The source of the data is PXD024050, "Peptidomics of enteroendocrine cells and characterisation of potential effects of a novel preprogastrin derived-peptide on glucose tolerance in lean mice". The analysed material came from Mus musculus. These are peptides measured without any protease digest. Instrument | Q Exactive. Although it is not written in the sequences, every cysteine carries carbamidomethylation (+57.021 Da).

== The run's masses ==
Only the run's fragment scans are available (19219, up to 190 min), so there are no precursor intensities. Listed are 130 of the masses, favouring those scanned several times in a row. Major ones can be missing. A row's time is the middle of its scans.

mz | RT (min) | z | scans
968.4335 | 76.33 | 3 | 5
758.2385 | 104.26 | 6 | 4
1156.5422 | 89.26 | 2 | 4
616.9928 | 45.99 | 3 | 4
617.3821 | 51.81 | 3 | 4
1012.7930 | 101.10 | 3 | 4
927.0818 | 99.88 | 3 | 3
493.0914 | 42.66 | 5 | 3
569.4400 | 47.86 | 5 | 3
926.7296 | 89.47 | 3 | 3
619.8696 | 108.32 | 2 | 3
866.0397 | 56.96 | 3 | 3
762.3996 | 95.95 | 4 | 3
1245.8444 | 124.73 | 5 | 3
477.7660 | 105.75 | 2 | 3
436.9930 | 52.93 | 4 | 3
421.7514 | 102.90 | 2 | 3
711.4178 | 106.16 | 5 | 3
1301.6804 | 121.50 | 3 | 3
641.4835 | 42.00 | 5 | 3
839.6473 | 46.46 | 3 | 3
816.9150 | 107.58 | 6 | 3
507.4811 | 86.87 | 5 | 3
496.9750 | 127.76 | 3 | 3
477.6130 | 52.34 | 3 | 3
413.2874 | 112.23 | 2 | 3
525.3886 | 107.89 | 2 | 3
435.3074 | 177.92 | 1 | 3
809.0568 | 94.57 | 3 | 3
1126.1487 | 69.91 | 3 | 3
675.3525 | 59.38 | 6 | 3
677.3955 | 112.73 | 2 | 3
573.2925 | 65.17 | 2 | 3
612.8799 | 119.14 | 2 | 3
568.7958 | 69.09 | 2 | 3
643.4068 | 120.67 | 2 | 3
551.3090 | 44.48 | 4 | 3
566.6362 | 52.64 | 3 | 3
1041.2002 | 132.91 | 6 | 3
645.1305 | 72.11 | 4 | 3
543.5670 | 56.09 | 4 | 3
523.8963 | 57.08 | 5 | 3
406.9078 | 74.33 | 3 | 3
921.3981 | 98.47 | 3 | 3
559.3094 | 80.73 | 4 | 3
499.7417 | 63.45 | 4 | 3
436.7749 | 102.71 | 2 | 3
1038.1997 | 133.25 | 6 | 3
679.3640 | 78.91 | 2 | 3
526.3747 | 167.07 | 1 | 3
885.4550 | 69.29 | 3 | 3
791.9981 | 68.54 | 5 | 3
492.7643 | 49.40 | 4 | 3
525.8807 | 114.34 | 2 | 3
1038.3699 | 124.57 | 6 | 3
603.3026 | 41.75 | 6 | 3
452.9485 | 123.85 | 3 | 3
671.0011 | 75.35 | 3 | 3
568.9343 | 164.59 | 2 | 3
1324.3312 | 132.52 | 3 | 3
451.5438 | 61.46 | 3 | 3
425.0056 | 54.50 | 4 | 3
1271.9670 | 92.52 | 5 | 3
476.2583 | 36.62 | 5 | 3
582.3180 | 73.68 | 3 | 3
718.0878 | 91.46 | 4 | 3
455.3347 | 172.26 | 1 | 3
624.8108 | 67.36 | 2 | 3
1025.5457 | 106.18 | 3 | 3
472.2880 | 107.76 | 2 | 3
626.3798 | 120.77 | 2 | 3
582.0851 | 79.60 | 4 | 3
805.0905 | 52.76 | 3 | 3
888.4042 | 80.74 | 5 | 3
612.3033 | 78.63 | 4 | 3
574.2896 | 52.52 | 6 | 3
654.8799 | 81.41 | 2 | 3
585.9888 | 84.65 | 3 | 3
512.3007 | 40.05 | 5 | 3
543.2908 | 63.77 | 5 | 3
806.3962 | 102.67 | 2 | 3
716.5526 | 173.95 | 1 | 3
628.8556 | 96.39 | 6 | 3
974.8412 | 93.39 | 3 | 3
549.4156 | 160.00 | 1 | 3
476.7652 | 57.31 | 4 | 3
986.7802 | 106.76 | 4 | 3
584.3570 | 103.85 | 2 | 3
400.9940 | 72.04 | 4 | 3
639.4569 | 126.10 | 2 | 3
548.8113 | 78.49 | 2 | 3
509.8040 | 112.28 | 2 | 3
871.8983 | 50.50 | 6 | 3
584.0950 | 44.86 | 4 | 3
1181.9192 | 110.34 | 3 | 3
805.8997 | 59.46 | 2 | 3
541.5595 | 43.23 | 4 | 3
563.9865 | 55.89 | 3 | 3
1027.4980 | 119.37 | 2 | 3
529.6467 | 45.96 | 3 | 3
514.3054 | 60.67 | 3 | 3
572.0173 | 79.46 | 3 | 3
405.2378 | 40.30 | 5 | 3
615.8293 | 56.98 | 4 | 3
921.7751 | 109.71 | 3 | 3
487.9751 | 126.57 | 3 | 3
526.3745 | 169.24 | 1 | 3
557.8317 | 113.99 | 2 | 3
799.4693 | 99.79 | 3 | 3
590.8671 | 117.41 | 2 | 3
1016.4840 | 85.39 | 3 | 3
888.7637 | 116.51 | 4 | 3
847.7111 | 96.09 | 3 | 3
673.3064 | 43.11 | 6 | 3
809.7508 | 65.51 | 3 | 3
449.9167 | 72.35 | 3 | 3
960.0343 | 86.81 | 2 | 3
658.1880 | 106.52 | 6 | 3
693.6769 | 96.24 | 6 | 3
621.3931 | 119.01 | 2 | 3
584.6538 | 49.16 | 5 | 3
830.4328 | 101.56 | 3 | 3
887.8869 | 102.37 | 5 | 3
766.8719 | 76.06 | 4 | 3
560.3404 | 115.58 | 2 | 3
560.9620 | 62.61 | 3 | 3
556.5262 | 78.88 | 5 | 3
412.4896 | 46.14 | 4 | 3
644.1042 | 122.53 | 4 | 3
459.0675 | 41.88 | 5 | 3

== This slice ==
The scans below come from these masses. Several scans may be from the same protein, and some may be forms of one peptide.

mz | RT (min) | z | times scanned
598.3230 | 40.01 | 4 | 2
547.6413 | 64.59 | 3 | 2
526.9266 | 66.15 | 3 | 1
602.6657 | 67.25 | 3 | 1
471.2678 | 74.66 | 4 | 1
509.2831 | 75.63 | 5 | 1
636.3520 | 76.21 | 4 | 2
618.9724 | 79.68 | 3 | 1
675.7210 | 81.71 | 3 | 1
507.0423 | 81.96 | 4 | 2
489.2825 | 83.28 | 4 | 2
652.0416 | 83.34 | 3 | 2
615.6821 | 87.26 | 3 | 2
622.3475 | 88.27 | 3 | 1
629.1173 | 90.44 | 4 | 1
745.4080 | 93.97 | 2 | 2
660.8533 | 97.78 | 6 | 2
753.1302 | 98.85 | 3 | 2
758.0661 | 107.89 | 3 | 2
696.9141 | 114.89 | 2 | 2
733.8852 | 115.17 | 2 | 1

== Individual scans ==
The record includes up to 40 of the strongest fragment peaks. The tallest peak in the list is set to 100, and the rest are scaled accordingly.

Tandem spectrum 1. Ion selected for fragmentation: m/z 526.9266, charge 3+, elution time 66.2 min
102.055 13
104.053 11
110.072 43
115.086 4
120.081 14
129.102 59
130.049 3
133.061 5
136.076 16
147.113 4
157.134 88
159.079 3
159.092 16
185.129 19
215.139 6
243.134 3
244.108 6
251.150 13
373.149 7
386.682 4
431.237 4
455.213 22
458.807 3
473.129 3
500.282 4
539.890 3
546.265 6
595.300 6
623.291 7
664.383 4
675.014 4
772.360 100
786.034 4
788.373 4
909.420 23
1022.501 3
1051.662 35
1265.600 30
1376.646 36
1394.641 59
Marked peaks: 431.24 [y4]; 546.27 [y5]; 772.36 [y7]; 386.68 [y7++]; 909.42 [y8]; 455.21 [y8++]; 1022.50 [y9]; 1265.60 [y11]; 1394.64 [y12]; 185.13 [b2]; 1376.65 [y12-H2O]; 157.13 [a2]; 215.14 [int LE-CO]; 243.13 [int LE]; 244.11 [int GW]; 251.15 [int LH]; 373.15 [int EGW]; 102.06 [Imm-E]; 110.07 [Imm-H]; 159.09 [Imm-W]
Candidate: ALEGWLHPEDRGQA
Assignment confidence: 0.99
Runners-up: none in contention

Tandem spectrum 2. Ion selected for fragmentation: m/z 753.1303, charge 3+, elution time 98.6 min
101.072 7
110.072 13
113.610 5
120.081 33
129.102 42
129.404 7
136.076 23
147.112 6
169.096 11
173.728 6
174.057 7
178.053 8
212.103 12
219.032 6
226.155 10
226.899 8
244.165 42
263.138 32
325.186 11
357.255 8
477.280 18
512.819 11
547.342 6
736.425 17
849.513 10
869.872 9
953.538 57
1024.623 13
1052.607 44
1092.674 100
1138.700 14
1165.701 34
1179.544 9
Marked peaks: 147.11 [y1]; 244.17 [y2]; 357.26 [y3]; 1092.67 [y10]; 953.54 [b10]; 477.28 [b10++]; 1052.61 [b11]; 1165.70 [b12]; 129.10 [y1-H2O]; 226.16 [y2-H2O]; 1024.62 [a11]; 212.10 [int PN]; 325.19 [int LPN]; 101.07 [Imm-Q]
Candidate: LGRVTIAQGGVLPNIQAVLLPK
Assignment confidence: 0.90
Runners-up: none in contention

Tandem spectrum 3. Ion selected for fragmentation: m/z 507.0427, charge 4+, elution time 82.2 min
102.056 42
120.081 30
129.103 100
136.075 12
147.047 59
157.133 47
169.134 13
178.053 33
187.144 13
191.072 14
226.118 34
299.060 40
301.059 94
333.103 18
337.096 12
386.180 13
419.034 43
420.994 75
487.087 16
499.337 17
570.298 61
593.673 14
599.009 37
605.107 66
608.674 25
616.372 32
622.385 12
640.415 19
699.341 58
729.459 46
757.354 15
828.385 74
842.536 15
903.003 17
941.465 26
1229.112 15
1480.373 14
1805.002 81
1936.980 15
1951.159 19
Marked peaks: 616.37 [y6]; 729.46 [y7]; 842.54 [y8]; 570.30 [b5]; 699.34 [b6]; 828.39 [b7]; 941.47 [b8]; 1805.00 [b16-H2O]; 903.00 [b16-H2O++]; 157.13 [a2]; 386.18 [int RND]; 102.06 [Imm-E]
Candidate: AIRNDEELNKLLGRVTIA
Assignment confidence: 0.90
Runners-up: none in contention

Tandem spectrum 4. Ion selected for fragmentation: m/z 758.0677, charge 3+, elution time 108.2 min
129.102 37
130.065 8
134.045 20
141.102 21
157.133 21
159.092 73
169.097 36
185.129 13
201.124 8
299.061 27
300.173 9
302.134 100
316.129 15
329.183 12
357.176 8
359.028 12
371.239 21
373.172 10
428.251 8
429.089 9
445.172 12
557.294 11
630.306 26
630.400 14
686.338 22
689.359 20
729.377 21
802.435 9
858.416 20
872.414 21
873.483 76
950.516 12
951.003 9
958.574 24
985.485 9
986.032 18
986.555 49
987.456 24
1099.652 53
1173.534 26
Marked peaks: 134.05 [y1]; 302.13 [y3]; 373.17 [y4]; 630.31 [y6]; 729.38 [y7]; 858.42 [y8]; 987.46 [y9]; 1173.53 [y10]; 185.13 [b2]; 630.40 [b6]; 873.48 [b8]; 986.56 [b9]; 1099.65 [b10]; 950.52 [b16++]; 986.03 [b17++]; 157.13 [a2]; 958.57 [a9]; 141.10 [int AP-CO]; 169.10 [int AP]; 300.17 [int LW]; 316.13 [int WE]; 329.18 [int KEA]; 357.18 [int LQD]; 428.25 [int VKEA]; 445.17 [int WEE]; 159.09 [Imm-W]
Candidate: ALGKFLQDILWEEVKEAPAD
Assignment confidence: 0.99
Runners-up: none in contention

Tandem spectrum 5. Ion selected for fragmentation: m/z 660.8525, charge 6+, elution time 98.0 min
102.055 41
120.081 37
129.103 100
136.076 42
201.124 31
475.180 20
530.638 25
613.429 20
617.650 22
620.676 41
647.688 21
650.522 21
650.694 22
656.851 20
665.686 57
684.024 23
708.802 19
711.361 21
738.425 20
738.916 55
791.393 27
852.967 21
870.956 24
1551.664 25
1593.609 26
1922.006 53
Marked peaks: nothing assigned
Candidate: unidentified

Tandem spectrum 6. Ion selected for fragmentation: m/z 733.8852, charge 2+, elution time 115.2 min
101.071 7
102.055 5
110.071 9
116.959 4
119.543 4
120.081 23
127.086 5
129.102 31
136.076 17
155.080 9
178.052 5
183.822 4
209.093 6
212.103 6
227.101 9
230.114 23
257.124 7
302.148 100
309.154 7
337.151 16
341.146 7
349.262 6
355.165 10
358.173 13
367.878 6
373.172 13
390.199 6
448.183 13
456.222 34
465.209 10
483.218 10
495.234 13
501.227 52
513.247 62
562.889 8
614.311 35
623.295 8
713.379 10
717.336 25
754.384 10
Marked peaks: 302.15 [y2]; 456.22 [y4]; 513.25 [y5]; 754.38 [y7]; 373.17 [b3]; 501.23 [b4]; 614.31 [b5]; 713.38 [b6]; 227.10 [b2-H2O]; 483.22 [b4-H2O]; 127.09 [int GP-CO]; 155.08 [int GP]; 212.10 [int GPG]; 230.11 [int TQ]; 257.12 [int QQ]; 309.15 [int GPGP]; 358.17 [int TQQ]; 101.07 [Imm-Q]
Candidate: (ac)-TTQQIVLQGPGPW
Assignment confidence: 0.99
Runners-up: none in contention

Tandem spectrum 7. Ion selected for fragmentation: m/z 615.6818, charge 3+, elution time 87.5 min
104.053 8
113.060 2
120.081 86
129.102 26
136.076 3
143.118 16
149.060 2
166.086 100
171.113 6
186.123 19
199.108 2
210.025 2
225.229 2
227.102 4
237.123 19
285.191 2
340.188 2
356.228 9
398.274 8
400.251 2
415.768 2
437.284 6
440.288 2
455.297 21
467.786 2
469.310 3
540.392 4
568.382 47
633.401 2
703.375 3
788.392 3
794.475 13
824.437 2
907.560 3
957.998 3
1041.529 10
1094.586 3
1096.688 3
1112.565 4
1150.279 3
Marked peaks: 166.09 [y1]; 237.12 [y2]; 824.44 [y8]; 171.11 [b2]; 356.23 [b4]; 455.30 [b5]; 568.38 [b6]; 794.48 [b8]; 907.56 [b9]; 437.28 [b5-H2O]; 143.12 [a2]; 186.12 [int GK]; 199.11 [int PE-CO]; 227.10 [int PE]; 285.19 [int VGK]; 340.19 [int IPE]; 398.27 [int GKVI]; 104.05 [Imm-M]; 120.08 [Imm-F]
Candidate: AVGKVIPELNGKLTGMAF
Assignment confidence: 0.99
Runners-up: none in contention

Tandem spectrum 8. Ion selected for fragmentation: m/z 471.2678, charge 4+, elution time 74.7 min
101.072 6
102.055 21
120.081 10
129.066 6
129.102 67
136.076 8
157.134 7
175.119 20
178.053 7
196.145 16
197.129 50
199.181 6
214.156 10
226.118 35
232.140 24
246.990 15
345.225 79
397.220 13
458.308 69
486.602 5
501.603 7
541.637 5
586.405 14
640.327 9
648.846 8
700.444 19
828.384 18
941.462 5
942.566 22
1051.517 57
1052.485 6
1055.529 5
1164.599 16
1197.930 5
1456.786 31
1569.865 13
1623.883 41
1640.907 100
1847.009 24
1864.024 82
Marked peaks: 175.12 [y1]; 232.14 [y2]; 345.23 [y3]; 458.31 [y4]; 586.41 [y5]; 700.44 [y6]; 942.57 [y8]; 1456.79 [y12]; 1569.87 [y13]; 1640.91 [y14]; 1623.88 [y14-NH3]; 397.22 [b7-H2O++]; 1051.52 [b9-H2O]; 1164.60 [b10-H2O]; 101.07 [a1]; 214.16 [a2]; 102.06 [Imm-E]
Candidate: QLAIRNDEELNKLLGR
Assignment confidence: 0.99
Runners-up: none in contention

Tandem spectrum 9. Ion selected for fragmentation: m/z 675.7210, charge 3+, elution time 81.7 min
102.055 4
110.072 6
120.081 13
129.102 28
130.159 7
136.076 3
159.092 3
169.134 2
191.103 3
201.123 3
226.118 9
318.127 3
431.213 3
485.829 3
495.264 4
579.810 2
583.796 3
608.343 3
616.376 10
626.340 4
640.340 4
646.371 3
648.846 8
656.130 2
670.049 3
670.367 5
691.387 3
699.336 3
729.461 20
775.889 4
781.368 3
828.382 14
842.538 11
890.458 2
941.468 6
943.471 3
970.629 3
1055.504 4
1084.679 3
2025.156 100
The same neutral mass as scan 3, in a different charge state. The peaks in common include scan 3's b6, b7, b8, y6, y7 and y8.
Marked peaks: 616.38 [y6]; 729.46 [y7]; 842.54 [y8]; 970.63 [y9]; 485.83 [y9++]; 1084.68 [y10]; 699.34 [b6]; 828.38 [b7]; 941.47 [b8]; 1055.50 [b9]; 648.85 [b11++]; 583.80 [b10-NH3++]; 640.34 [b11-NH3++]; 670.05 [p-NH3+++]; 102.06 [Imm-E]
Candidate: AIRNDEELNKLLGRVTIA
Assignment confidence: 0.90
Runners-up: none in contention

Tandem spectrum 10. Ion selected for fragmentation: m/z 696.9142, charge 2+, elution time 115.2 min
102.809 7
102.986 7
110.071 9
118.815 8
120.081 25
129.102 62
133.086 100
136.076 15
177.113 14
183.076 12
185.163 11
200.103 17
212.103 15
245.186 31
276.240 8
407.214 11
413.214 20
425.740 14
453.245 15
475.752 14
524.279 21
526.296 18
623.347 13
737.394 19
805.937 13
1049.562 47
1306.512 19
Marked peaks: 245.19 [y2]; 200.10 [b2]; 413.21 [b5]; 526.30 [b6]; 623.35 [b7]; 737.39 [b8]; 1049.56 [b11]; 183.08 [b2-NH3]; 453.25 [int PNIQ]; 524.28 [int PNIQA]
Candidate: AQGGVLPNIQAVLL
Assignment confidence: 0.99
Runners-up: none in contention

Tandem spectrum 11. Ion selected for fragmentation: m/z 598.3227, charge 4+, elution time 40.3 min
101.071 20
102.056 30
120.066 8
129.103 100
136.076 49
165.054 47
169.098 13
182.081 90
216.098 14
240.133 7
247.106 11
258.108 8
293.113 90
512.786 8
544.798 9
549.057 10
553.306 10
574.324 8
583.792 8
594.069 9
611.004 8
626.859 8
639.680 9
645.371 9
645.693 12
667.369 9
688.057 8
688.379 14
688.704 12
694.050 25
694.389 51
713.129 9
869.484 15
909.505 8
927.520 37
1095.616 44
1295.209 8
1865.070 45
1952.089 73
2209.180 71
Marked peaks: 182.08 [y1]; 574.32 [b6]; 927.52 [b10]; 512.79 [b11++]; 1095.62 [b12]; 1865.07 [b20]; 1952.09 [b21]; 694.05 [b22+++]; 2209.18 [b23]; 293.11 [y2-H2O]; 909.51 [b10-H2O]; 594.07 [p-NH3++++]; 169.10 [int AP]; 216.10 [int SQ]; 240.13 [int APA]; 258.11 [int QE]; 101.07 [Imm-Q]; 102.06 [Imm-E]; 136.08 [Imm-Y]; 694.39 [b22+++ M+1]
Candidate: KSSATVGPKAPAVGKKASQASQEY
Assignment confidence: 0.90
Runners-up: none in contention

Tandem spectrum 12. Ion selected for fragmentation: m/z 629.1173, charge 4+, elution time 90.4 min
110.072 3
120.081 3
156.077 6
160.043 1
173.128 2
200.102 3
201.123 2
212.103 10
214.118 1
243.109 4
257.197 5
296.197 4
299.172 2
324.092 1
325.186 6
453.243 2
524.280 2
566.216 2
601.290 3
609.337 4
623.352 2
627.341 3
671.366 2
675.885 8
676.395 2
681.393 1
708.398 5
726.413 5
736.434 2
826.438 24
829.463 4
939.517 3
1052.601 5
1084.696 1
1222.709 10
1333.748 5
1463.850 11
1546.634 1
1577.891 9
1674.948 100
Marked peaks: 156.08 [y1]; 243.11 [y2]; 601.29 [y5]; 826.44 [y7]; 939.52 [y8]; 1052.60 [y9]; 1222.71 [y11]; 675.89 [y12++]; 1463.85 [y13]; 1577.89 [y14]; 1674.95 [y15]; 201.12 [b2]; 627.34 [b7]; 726.41 [b8]; 1333.75 [y12-NH3]; 829.46 [y15-NH3++]; 296.20 [b3-H2O]; 609.34 [b7-H2O]; 708.40 [b8-H2O]; 173.13 [a2]; 200.10 [int AQ]; 212.10 [int PN]; 214.12 [int GGV]; 257.20 [int KK]; 299.17 [int QAV]; 325.19 [int LPN]; 453.24 [int PNIQ]; 524.28 [int PNIQA]; 623.35 [int PNIQAV]; 671.37 [int PKKTES]; 110.07 [Imm-H]
Candidate: VTIAQGGVLPNIQAVLLPKKTESH
Assignment confidence: 0.99
Runners-up: none in contention

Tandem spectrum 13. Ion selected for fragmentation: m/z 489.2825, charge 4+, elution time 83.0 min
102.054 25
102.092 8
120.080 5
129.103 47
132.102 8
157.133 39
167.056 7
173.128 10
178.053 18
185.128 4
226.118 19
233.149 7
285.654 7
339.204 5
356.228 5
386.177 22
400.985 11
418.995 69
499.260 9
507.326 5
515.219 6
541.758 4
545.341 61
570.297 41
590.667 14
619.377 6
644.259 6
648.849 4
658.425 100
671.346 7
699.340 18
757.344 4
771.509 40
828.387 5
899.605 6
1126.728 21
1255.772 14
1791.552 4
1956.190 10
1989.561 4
Compared with scan 9, this peptide measures about 71.04 Da lighter. The peaks in common include scan 9's b6, b7 and b11++. Shifted by that mass: scan 9's y6 to 545.34 (y5 here), y7 to 658.43 (y6 here), y8 to 771.51 (y7 here), y9 to 899.61 (y8 here).
Marked peaks: 132.10 [y1]; 233.15 [y2]; 545.34 [y5]; 658.43 [y6]; 771.51 [y7]; 899.61 [y8]; 507.33 [y9++]; 1126.73 [y10]; 1255.77 [y11]; 590.67 [y15+++]; 185.13 [b2]; 570.30 [b5]; 285.65 [b5++]; 699.34 [b6]; 828.39 [b7]; 648.85 [b11++]; 157.13 [a2]; 671.35 [a6]; 356.23 [int LNK]; 386.18 [int RND]; 499.26 [int IRND]; 515.22 [int RNDE]; 102.05 [Imm-E]
Candidate: AIRNDEELNKLLGRVTI
Assignment confidence: 0.99
Runners-up: none in contention

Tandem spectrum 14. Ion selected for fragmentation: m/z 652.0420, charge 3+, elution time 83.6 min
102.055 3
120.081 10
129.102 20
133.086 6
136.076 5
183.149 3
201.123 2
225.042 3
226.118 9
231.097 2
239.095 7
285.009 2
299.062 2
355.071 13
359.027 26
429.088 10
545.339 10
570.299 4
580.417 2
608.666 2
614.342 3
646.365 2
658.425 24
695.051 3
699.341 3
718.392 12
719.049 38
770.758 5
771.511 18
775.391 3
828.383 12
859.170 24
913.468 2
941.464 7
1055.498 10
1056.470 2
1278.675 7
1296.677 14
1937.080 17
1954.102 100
Same neutral mass as scan 13, in a different charge state. Shared peaks include that scan's b5, b6, b7, y5, y6 and y7.
Marked peaks: 545.34 [y5]; 658.43 [y6]; 771.51 [y7]; 570.30 [b5]; 699.34 [b6]; 828.38 [b7]; 941.46 [b8]; 1055.50 [b9]; 1296.68 [b11]; 1278.68 [b11-H2O]; 913.47 [a8]; 646.37 [p-NH3+++]; 1954.10 [p]; 102.06 [Imm-E]
Candidate: AIRNDEELNKLLGRVTI
Assignment confidence: 0.99
Runners-up: none in contention

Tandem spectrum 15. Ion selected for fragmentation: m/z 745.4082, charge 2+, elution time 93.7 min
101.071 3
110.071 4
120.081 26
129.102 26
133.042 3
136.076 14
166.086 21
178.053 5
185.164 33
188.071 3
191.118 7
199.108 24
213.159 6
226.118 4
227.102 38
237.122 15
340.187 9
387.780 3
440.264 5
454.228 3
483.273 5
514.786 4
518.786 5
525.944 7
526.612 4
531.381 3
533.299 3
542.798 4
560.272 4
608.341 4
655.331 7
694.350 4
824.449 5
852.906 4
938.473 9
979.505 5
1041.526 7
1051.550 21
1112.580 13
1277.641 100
Compared with scan 7, the neutral mass is about 355.22 Da lighter. The peaks in common include scan 7's y1 and y2. Moved by the same mass: scan 7's b6 to 213.16 (b2 here).
Marked peaks: 166.09 [y1]; 237.12 [y2]; 938.47 [y9]; 1051.55 [y10]; 1277.64 [y12]; 213.16 [b2]; 185.16 [a2]; 199.11 [int PE-CO]; 227.10 [int PE]; 340.19 [int IPE]; 454.23 [int PELN]; 120.08 [Imm-F]
Candidate: VIPELNGKLTGMAF
Assignment confidence: 0.90
Runners-up: none in contention

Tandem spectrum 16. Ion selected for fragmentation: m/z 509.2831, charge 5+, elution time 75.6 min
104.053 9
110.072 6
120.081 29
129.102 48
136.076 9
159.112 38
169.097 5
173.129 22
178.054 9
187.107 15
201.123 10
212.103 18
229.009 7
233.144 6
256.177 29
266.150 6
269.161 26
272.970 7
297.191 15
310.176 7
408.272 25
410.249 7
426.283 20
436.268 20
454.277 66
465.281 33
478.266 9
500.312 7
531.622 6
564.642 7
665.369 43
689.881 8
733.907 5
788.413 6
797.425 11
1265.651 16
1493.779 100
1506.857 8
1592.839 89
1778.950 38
Marked peaks: 310.18 [y2]; 478.27 [y4]; 1493.78 [y12]; 1592.84 [y13]; 531.62 [y13+++]; 564.64 [y14+++]; 1778.95 [y15]; 256.18 [b2]; 454.28 [b4]; 665.37 [b6]; 689.88 [b13++]; 788.41 [y13-NH3++]; 436.27 [b4-H2O]; 426.28 [a4]; 159.11 [int VS-CO]; 169.10 [int PA]; 187.11 [int VS]; 212.10 [int PN]; 297.19 [int KPA]; 136.08 [Imm-Y]
Candidate: RVPTPNVSVVDLTCRLEKPAKY
Assignment confidence: 0.99
Runners-up: none in contention

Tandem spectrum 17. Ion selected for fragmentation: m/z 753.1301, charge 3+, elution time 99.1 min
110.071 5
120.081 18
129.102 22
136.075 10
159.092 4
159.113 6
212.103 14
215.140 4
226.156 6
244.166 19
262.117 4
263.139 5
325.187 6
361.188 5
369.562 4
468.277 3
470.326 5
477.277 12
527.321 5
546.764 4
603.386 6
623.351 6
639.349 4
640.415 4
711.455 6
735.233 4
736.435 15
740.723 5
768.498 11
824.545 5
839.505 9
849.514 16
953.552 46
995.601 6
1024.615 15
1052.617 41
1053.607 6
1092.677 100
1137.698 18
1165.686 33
The same precursor as scan 2. The peaks in common include that scan's b10, b10++, b11, b12, y2 and y10.
Marked peaks: 244.17 [y2]; 470.33 [y4]; 768.50 [y7]; 1092.68 [y10]; 603.39 [y11++]; 527.32 [b5]; 640.42 [b6]; 711.46 [b7]; 839.51 [b8]; 953.55 [b10]; 477.28 [b10++]; 1052.62 [b11]; 1165.69 [b12]; 129.10 [y1-H2O]; 226.16 [y2-H2O]; 468.28 [b10-H2O++]; 736.44 [b15-H2O++]; 212.10 [int PN]; 215.14 [int TI]; 325.19 [int LPN]; 623.35 [int PNIQAV]
Candidate: LGRVTIAQGGVLPNIQAVLLPK
Assignment confidence: 0.90
Runners-up: none in contention

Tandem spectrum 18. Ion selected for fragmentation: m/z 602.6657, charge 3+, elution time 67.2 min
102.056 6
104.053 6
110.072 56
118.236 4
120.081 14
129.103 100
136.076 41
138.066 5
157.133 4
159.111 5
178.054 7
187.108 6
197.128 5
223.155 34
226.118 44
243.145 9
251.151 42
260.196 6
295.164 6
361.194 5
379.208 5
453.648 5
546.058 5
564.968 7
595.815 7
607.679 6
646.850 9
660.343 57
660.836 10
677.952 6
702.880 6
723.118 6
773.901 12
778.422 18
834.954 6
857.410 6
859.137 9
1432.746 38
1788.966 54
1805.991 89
Marked peaks: 260.20 [y2]; 778.42 [y13++]; 834.95 [y14++]; 251.15 [b2]; 379.21 [b3]; 595.82 [b10++]; 660.34 [b11++]; 1432.75 [b12]; 773.90 [b13++]; 361.19 [b3-H2O]; 223.16 [a2]; 1805.99 [p]; 102.06 [Imm-E]; 110.07 [Imm-H]
Candidate: HLQLAIRNDEELNKL
Assignment confidence: 0.99
Runners-up: none in contention

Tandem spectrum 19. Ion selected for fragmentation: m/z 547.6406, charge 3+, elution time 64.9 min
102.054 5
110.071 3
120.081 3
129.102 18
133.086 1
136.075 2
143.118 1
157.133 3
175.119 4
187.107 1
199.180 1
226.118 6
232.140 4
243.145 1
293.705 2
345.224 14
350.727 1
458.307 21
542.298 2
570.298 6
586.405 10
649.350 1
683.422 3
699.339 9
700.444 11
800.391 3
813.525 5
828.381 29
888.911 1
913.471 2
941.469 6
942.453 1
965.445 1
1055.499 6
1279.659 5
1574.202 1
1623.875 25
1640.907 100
Relative to scan 8, this peptide measures about 241.14 Da lighter. Recurring here: that scan's y1, y2, y3, y4, y5 and y6.
Marked peaks: 175.12 [y1]; 232.14 [y2]; 345.22 [y3]; 458.31 [y4]; 586.41 [y5]; 293.71 [y5++]; 700.44 [y6]; 350.73 [y6++]; 813.53 [y7]; 570.30 [b5]; 699.34 [b6]; 828.38 [b7]; 941.47 [b8]; 1055.50 [b9]; 683.42 [y6-NH3]; 1279.66 [b11-NH3]; 157.13 [a2]; 800.39 [a7]; 913.47 [a8]; 1640.91 [p]; 243.15 [int NK]; 102.05 [Imm-E]
Candidate: AIRNDEELNKLLGR
Assignment confidence: 0.99
Runners-up: none in contention

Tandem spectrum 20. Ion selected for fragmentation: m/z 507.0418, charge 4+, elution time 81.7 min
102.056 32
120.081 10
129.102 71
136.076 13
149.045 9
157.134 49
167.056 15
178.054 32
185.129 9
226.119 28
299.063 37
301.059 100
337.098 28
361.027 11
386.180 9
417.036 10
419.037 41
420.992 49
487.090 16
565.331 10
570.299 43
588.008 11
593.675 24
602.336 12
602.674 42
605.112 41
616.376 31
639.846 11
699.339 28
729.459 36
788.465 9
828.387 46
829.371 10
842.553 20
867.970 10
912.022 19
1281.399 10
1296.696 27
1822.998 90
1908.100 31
Same neutral mass as scan 9, in a different charge state and at about the same time. Recurring here: scan 9's b6, b7, y6, y7 and y8.
Marked peaks: 616.38 [y6]; 729.46 [y7]; 842.55 [y8]; 185.13 [b2]; 570.30 [b5]; 699.34 [b6]; 828.39 [b7]; 1296.70 [b11]; 1823.00 [b16]; 912.02 [b16++]; 639.85 [b11-H2O++]; 157.13 [a2]; 386.18 [int RND]; 102.06 [Imm-E]
Candidate: AIRNDEELNKLLGRVTIA
Assignment confidence: 0.90
Runners-up: none in contention

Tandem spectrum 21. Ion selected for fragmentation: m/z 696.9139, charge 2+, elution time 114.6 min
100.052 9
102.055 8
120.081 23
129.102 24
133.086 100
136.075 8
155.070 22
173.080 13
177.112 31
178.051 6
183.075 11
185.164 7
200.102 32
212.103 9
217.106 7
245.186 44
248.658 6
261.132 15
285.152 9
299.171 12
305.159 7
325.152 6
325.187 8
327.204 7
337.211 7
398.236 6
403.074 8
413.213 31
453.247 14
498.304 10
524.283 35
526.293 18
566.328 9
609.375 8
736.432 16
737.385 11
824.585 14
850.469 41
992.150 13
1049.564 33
Same precursor as scan 10. Recurring here: scan 10's b2, b5, b6, b8, b11 and y2.
Marked peaks: 245.19 [y2]; 200.10 [b2]; 413.21 [b5]; 526.29 [b6]; 737.39 [b8]; 850.47 [b9]; 1049.56 [b11]; 183.08 [b2-NH3]; 325.19 [int LPN]
Candidate: AQGGVLPNIQAVLL
Assignment confidence: 0.99
Runners-up: none in contention

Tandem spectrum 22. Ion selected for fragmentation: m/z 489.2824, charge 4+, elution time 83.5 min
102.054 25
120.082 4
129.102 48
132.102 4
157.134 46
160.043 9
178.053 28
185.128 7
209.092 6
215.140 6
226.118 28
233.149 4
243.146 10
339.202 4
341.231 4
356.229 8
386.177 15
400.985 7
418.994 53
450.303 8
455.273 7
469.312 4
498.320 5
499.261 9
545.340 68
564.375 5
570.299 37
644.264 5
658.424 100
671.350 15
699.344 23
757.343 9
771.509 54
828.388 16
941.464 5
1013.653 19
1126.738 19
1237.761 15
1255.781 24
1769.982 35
Same precursor as scan 13. Recurring here: that scan's b7, y1, y2, y5, y6, y7, y10 and y11.
Marked peaks: 132.10 [y1]; 233.15 [y2]; 545.34 [y5]; 658.42 [y6]; 771.51 [y7]; 450.30 [y8++]; 1013.65 [y9]; 1126.74 [y10]; 1255.78 [y11]; 1769.98 [y15]; 185.13 [b2]; 341.23 [b3]; 455.27 [b4]; 570.30 [b5]; 699.34 [b6]; 828.39 [b7]; 941.46 [b8]; 215.14 [y2-H2O]; 498.32 [y9-H2O++]; 1237.76 [y11-H2O]; 157.13 [a2]; 671.35 [a6]; 243.15 [int NK]; 356.23 [int LNK]; 386.18 [int RND]; 469.31 [int LNKL]; 499.26 [int IRND]; 102.05 [Imm-E]
Candidate: AIRNDEELNKLLGRVTI
Assignment confidence: 0.99
Runners-up: none in contention

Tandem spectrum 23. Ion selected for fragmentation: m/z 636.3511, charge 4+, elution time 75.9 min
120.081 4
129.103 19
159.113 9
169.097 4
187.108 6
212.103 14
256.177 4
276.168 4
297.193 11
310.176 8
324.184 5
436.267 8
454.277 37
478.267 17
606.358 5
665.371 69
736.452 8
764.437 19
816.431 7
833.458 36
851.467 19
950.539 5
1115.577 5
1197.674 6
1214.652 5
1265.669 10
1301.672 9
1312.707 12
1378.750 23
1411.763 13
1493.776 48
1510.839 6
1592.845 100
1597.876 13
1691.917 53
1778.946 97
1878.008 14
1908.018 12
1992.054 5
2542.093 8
Same neutral mass as scan 16, in a different charge state and at about the same time. Shared peaks include that scan's b2, b4, b6, y2, y4, y12, y13 and y15.
Marked peaks: 310.18 [y2]; 478.27 [y4]; 606.36 [y5]; 1265.67 [y10]; 1493.78 [y12]; 1592.85 [y13]; 1691.92 [y14]; 1778.95 [y15]; 1878.01 [y16]; 1992.05 [y17]; 256.18 [b2]; 454.28 [b4]; 276.17 [b5++]; 665.37 [b6]; 764.44 [b7]; 851.47 [b8]; 950.54 [b9]; 120.08 [b2-NH3++]; 436.27 [b4-H2O]; 324.18 [b6-H2O++]; 833.46 [b8-H2O]; 159.11 [int VS-CO]; 169.10 [int PA]; 187.11 [int VS]; 212.10 [int PN]; 297.19 [int KPA]
Candidate: RVPTPNVSVVDLTCRLEKPAKY
Assignment confidence: 0.99
Runners-up: none in contention

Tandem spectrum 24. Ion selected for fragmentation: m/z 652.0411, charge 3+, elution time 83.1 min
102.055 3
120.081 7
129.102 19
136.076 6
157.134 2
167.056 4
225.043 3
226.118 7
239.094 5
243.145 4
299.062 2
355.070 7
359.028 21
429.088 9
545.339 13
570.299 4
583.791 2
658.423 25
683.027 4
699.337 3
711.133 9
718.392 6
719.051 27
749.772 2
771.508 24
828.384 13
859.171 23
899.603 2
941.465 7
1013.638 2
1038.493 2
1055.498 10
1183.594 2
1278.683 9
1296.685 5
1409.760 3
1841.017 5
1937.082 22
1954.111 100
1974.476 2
The same neutral mass as scan 13, in a different charge state and at about the same time. The peaks in common include scan 13's b5, b6, b7, y5, y6, y7 and y8.
Marked peaks: 545.34 [y5]; 658.42 [y6]; 771.51 [y7]; 899.60 [y8]; 1013.64 [y9]; 570.30 [b5]; 699.34 [b6]; 828.38 [b7]; 941.47 [b8]; 1055.50 [b9]; 1183.59 [b10]; 1296.69 [b11]; 1409.76 [b12]; 1038.49 [b9-NH3]; 583.79 [b10-NH3++]; 1278.68 [b11-H2O]; 157.13 [a2]; 1954.11 [p]; 102.06 [Imm-E]
Candidate: AIRNDEELNKLLGRVTI
Assignment confidence: 0.99
Runners-up: none in contention

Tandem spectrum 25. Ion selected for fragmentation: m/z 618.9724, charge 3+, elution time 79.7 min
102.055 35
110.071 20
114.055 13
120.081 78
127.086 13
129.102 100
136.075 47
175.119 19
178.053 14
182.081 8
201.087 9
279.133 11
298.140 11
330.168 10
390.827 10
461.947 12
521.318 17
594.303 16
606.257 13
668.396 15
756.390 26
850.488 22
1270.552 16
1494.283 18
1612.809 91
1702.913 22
Marked peaks: 175.12 [y1]; 521.32 [y4]; 668.40 [y5]; 756.39 [y12++]; 1612.81 [y13]; 114.06 [b1]; 102.06 [Imm-E]; 120.08 [Imm-F]
Candidate: (ac)-AETEERSLDNFFAKR
Assignment confidence: 0.90
Runners-up: none in contention

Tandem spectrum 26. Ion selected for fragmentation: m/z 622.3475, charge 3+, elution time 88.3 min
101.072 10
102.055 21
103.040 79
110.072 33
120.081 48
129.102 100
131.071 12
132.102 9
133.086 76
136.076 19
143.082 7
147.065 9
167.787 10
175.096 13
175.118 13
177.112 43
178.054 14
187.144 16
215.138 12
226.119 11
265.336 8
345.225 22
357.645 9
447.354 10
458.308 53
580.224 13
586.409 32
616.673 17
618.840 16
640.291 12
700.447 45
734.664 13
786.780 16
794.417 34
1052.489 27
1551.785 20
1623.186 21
Against scan 8, this peptide measures about 17.02 Da lighter. Recurring here: scan 8's y1, y3, y4, y5 and y6.
Marked peaks: 175.12 [y1]; 345.23 [y3]; 458.31 [y4]; 586.41 [y5]; 700.45 [y6]; 794.42 [b7]; 616.67 [p-NH3+++]; 101.07 [Imm-Q]; 102.06 [Imm-E]
Candidate: (pyro)-QLAIRNDEELNKLLGR
Assignment confidence: 0.90
Runners-up: none in contention

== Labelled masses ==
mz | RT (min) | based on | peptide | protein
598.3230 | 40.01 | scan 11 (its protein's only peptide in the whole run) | KSSATVGPKAPAVGKKASQASQEY | H2ax (rests on one peptide)
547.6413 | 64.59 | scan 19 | AIRNDEELNKLLGR | H2ac4 (or a close relative)
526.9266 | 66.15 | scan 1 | ALEGWLHPEDRGQA | Ghrl
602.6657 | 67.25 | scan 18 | HLQLAIRNDEELNKL | H2ac4 (or a close relative)
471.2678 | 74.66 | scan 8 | QLAIRNDEELNKLLGR | H2ac4 (or a close relative)
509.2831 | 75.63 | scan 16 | RVPTPNVSVVDLTCRLEKPAKY | Gapdh
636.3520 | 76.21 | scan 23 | RVPTPNVSVVDLTCRLEKPAKY | Gapdh
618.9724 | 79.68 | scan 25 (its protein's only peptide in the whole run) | (ac)-AETEERSLDNFFAKR | Cdv3 (rests on one peptide)
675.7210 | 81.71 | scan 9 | AIRNDEELNKLLGRVTIA | H2ac4 (or a close relative)
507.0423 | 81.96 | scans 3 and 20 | AIRNDEELNKLLGRVTIA | H2ac4 (or a close relative)
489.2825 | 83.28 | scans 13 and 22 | AIRNDEELNKLLGRVTI | H2ac4 (or a close relative)
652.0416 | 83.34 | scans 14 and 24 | AIRNDEELNKLLGRVTI | H2ac4 (or a close relative)
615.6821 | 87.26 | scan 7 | AVGKVIPELNGKLTGMAF | Gapdh
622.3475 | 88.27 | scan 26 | (pyro)-QLAIRNDEELNKLLGR | H2ac4 (or a close relative)
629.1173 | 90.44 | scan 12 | VTIAQGGVLPNIQAVLLPKKTESH | H2ac4 (or a close relative)
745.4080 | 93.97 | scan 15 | VIPELNGKLTGMAF | Gapdh
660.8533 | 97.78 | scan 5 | unlabelled | -
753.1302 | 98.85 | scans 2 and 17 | LGRVTIAQGGVLPNIQAVLLPK | H2ac4 (or a close relative)
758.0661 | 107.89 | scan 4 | ALGKFLQDILWEEVKEAPAD | Ghrl
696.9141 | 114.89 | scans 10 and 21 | AQGGVLPNIQAVLL | H2ac4 (or a close relative)
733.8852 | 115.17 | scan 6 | (ac)-TTQQIVLQGPGPW | Pdlim1

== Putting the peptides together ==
- Scans 1 and 4: 2 peptides of Appetite-regulating hormone (Ghrl, Q9EQX0). These scans cover residues 52-65 and 97-116 of its 117 residues.
- Scans 2, 3, 8, 9, 10, 12, 13, 14, 17, 18, 19, 20, 21, 22, 24 and 26: 8 peptides of Histone H2A type 1-B (H2ac4, C0HKE1). These scans cover residues 83-124 of its 130 residues. Each could also come from a close relative.
- Scans 7, 15, 16 and 23: 3 peptides of Glyceraldehyde-3-phosphate dehydrogenase (Gapdh, P16858). These scans cover residues 214-253 of its 333 residues.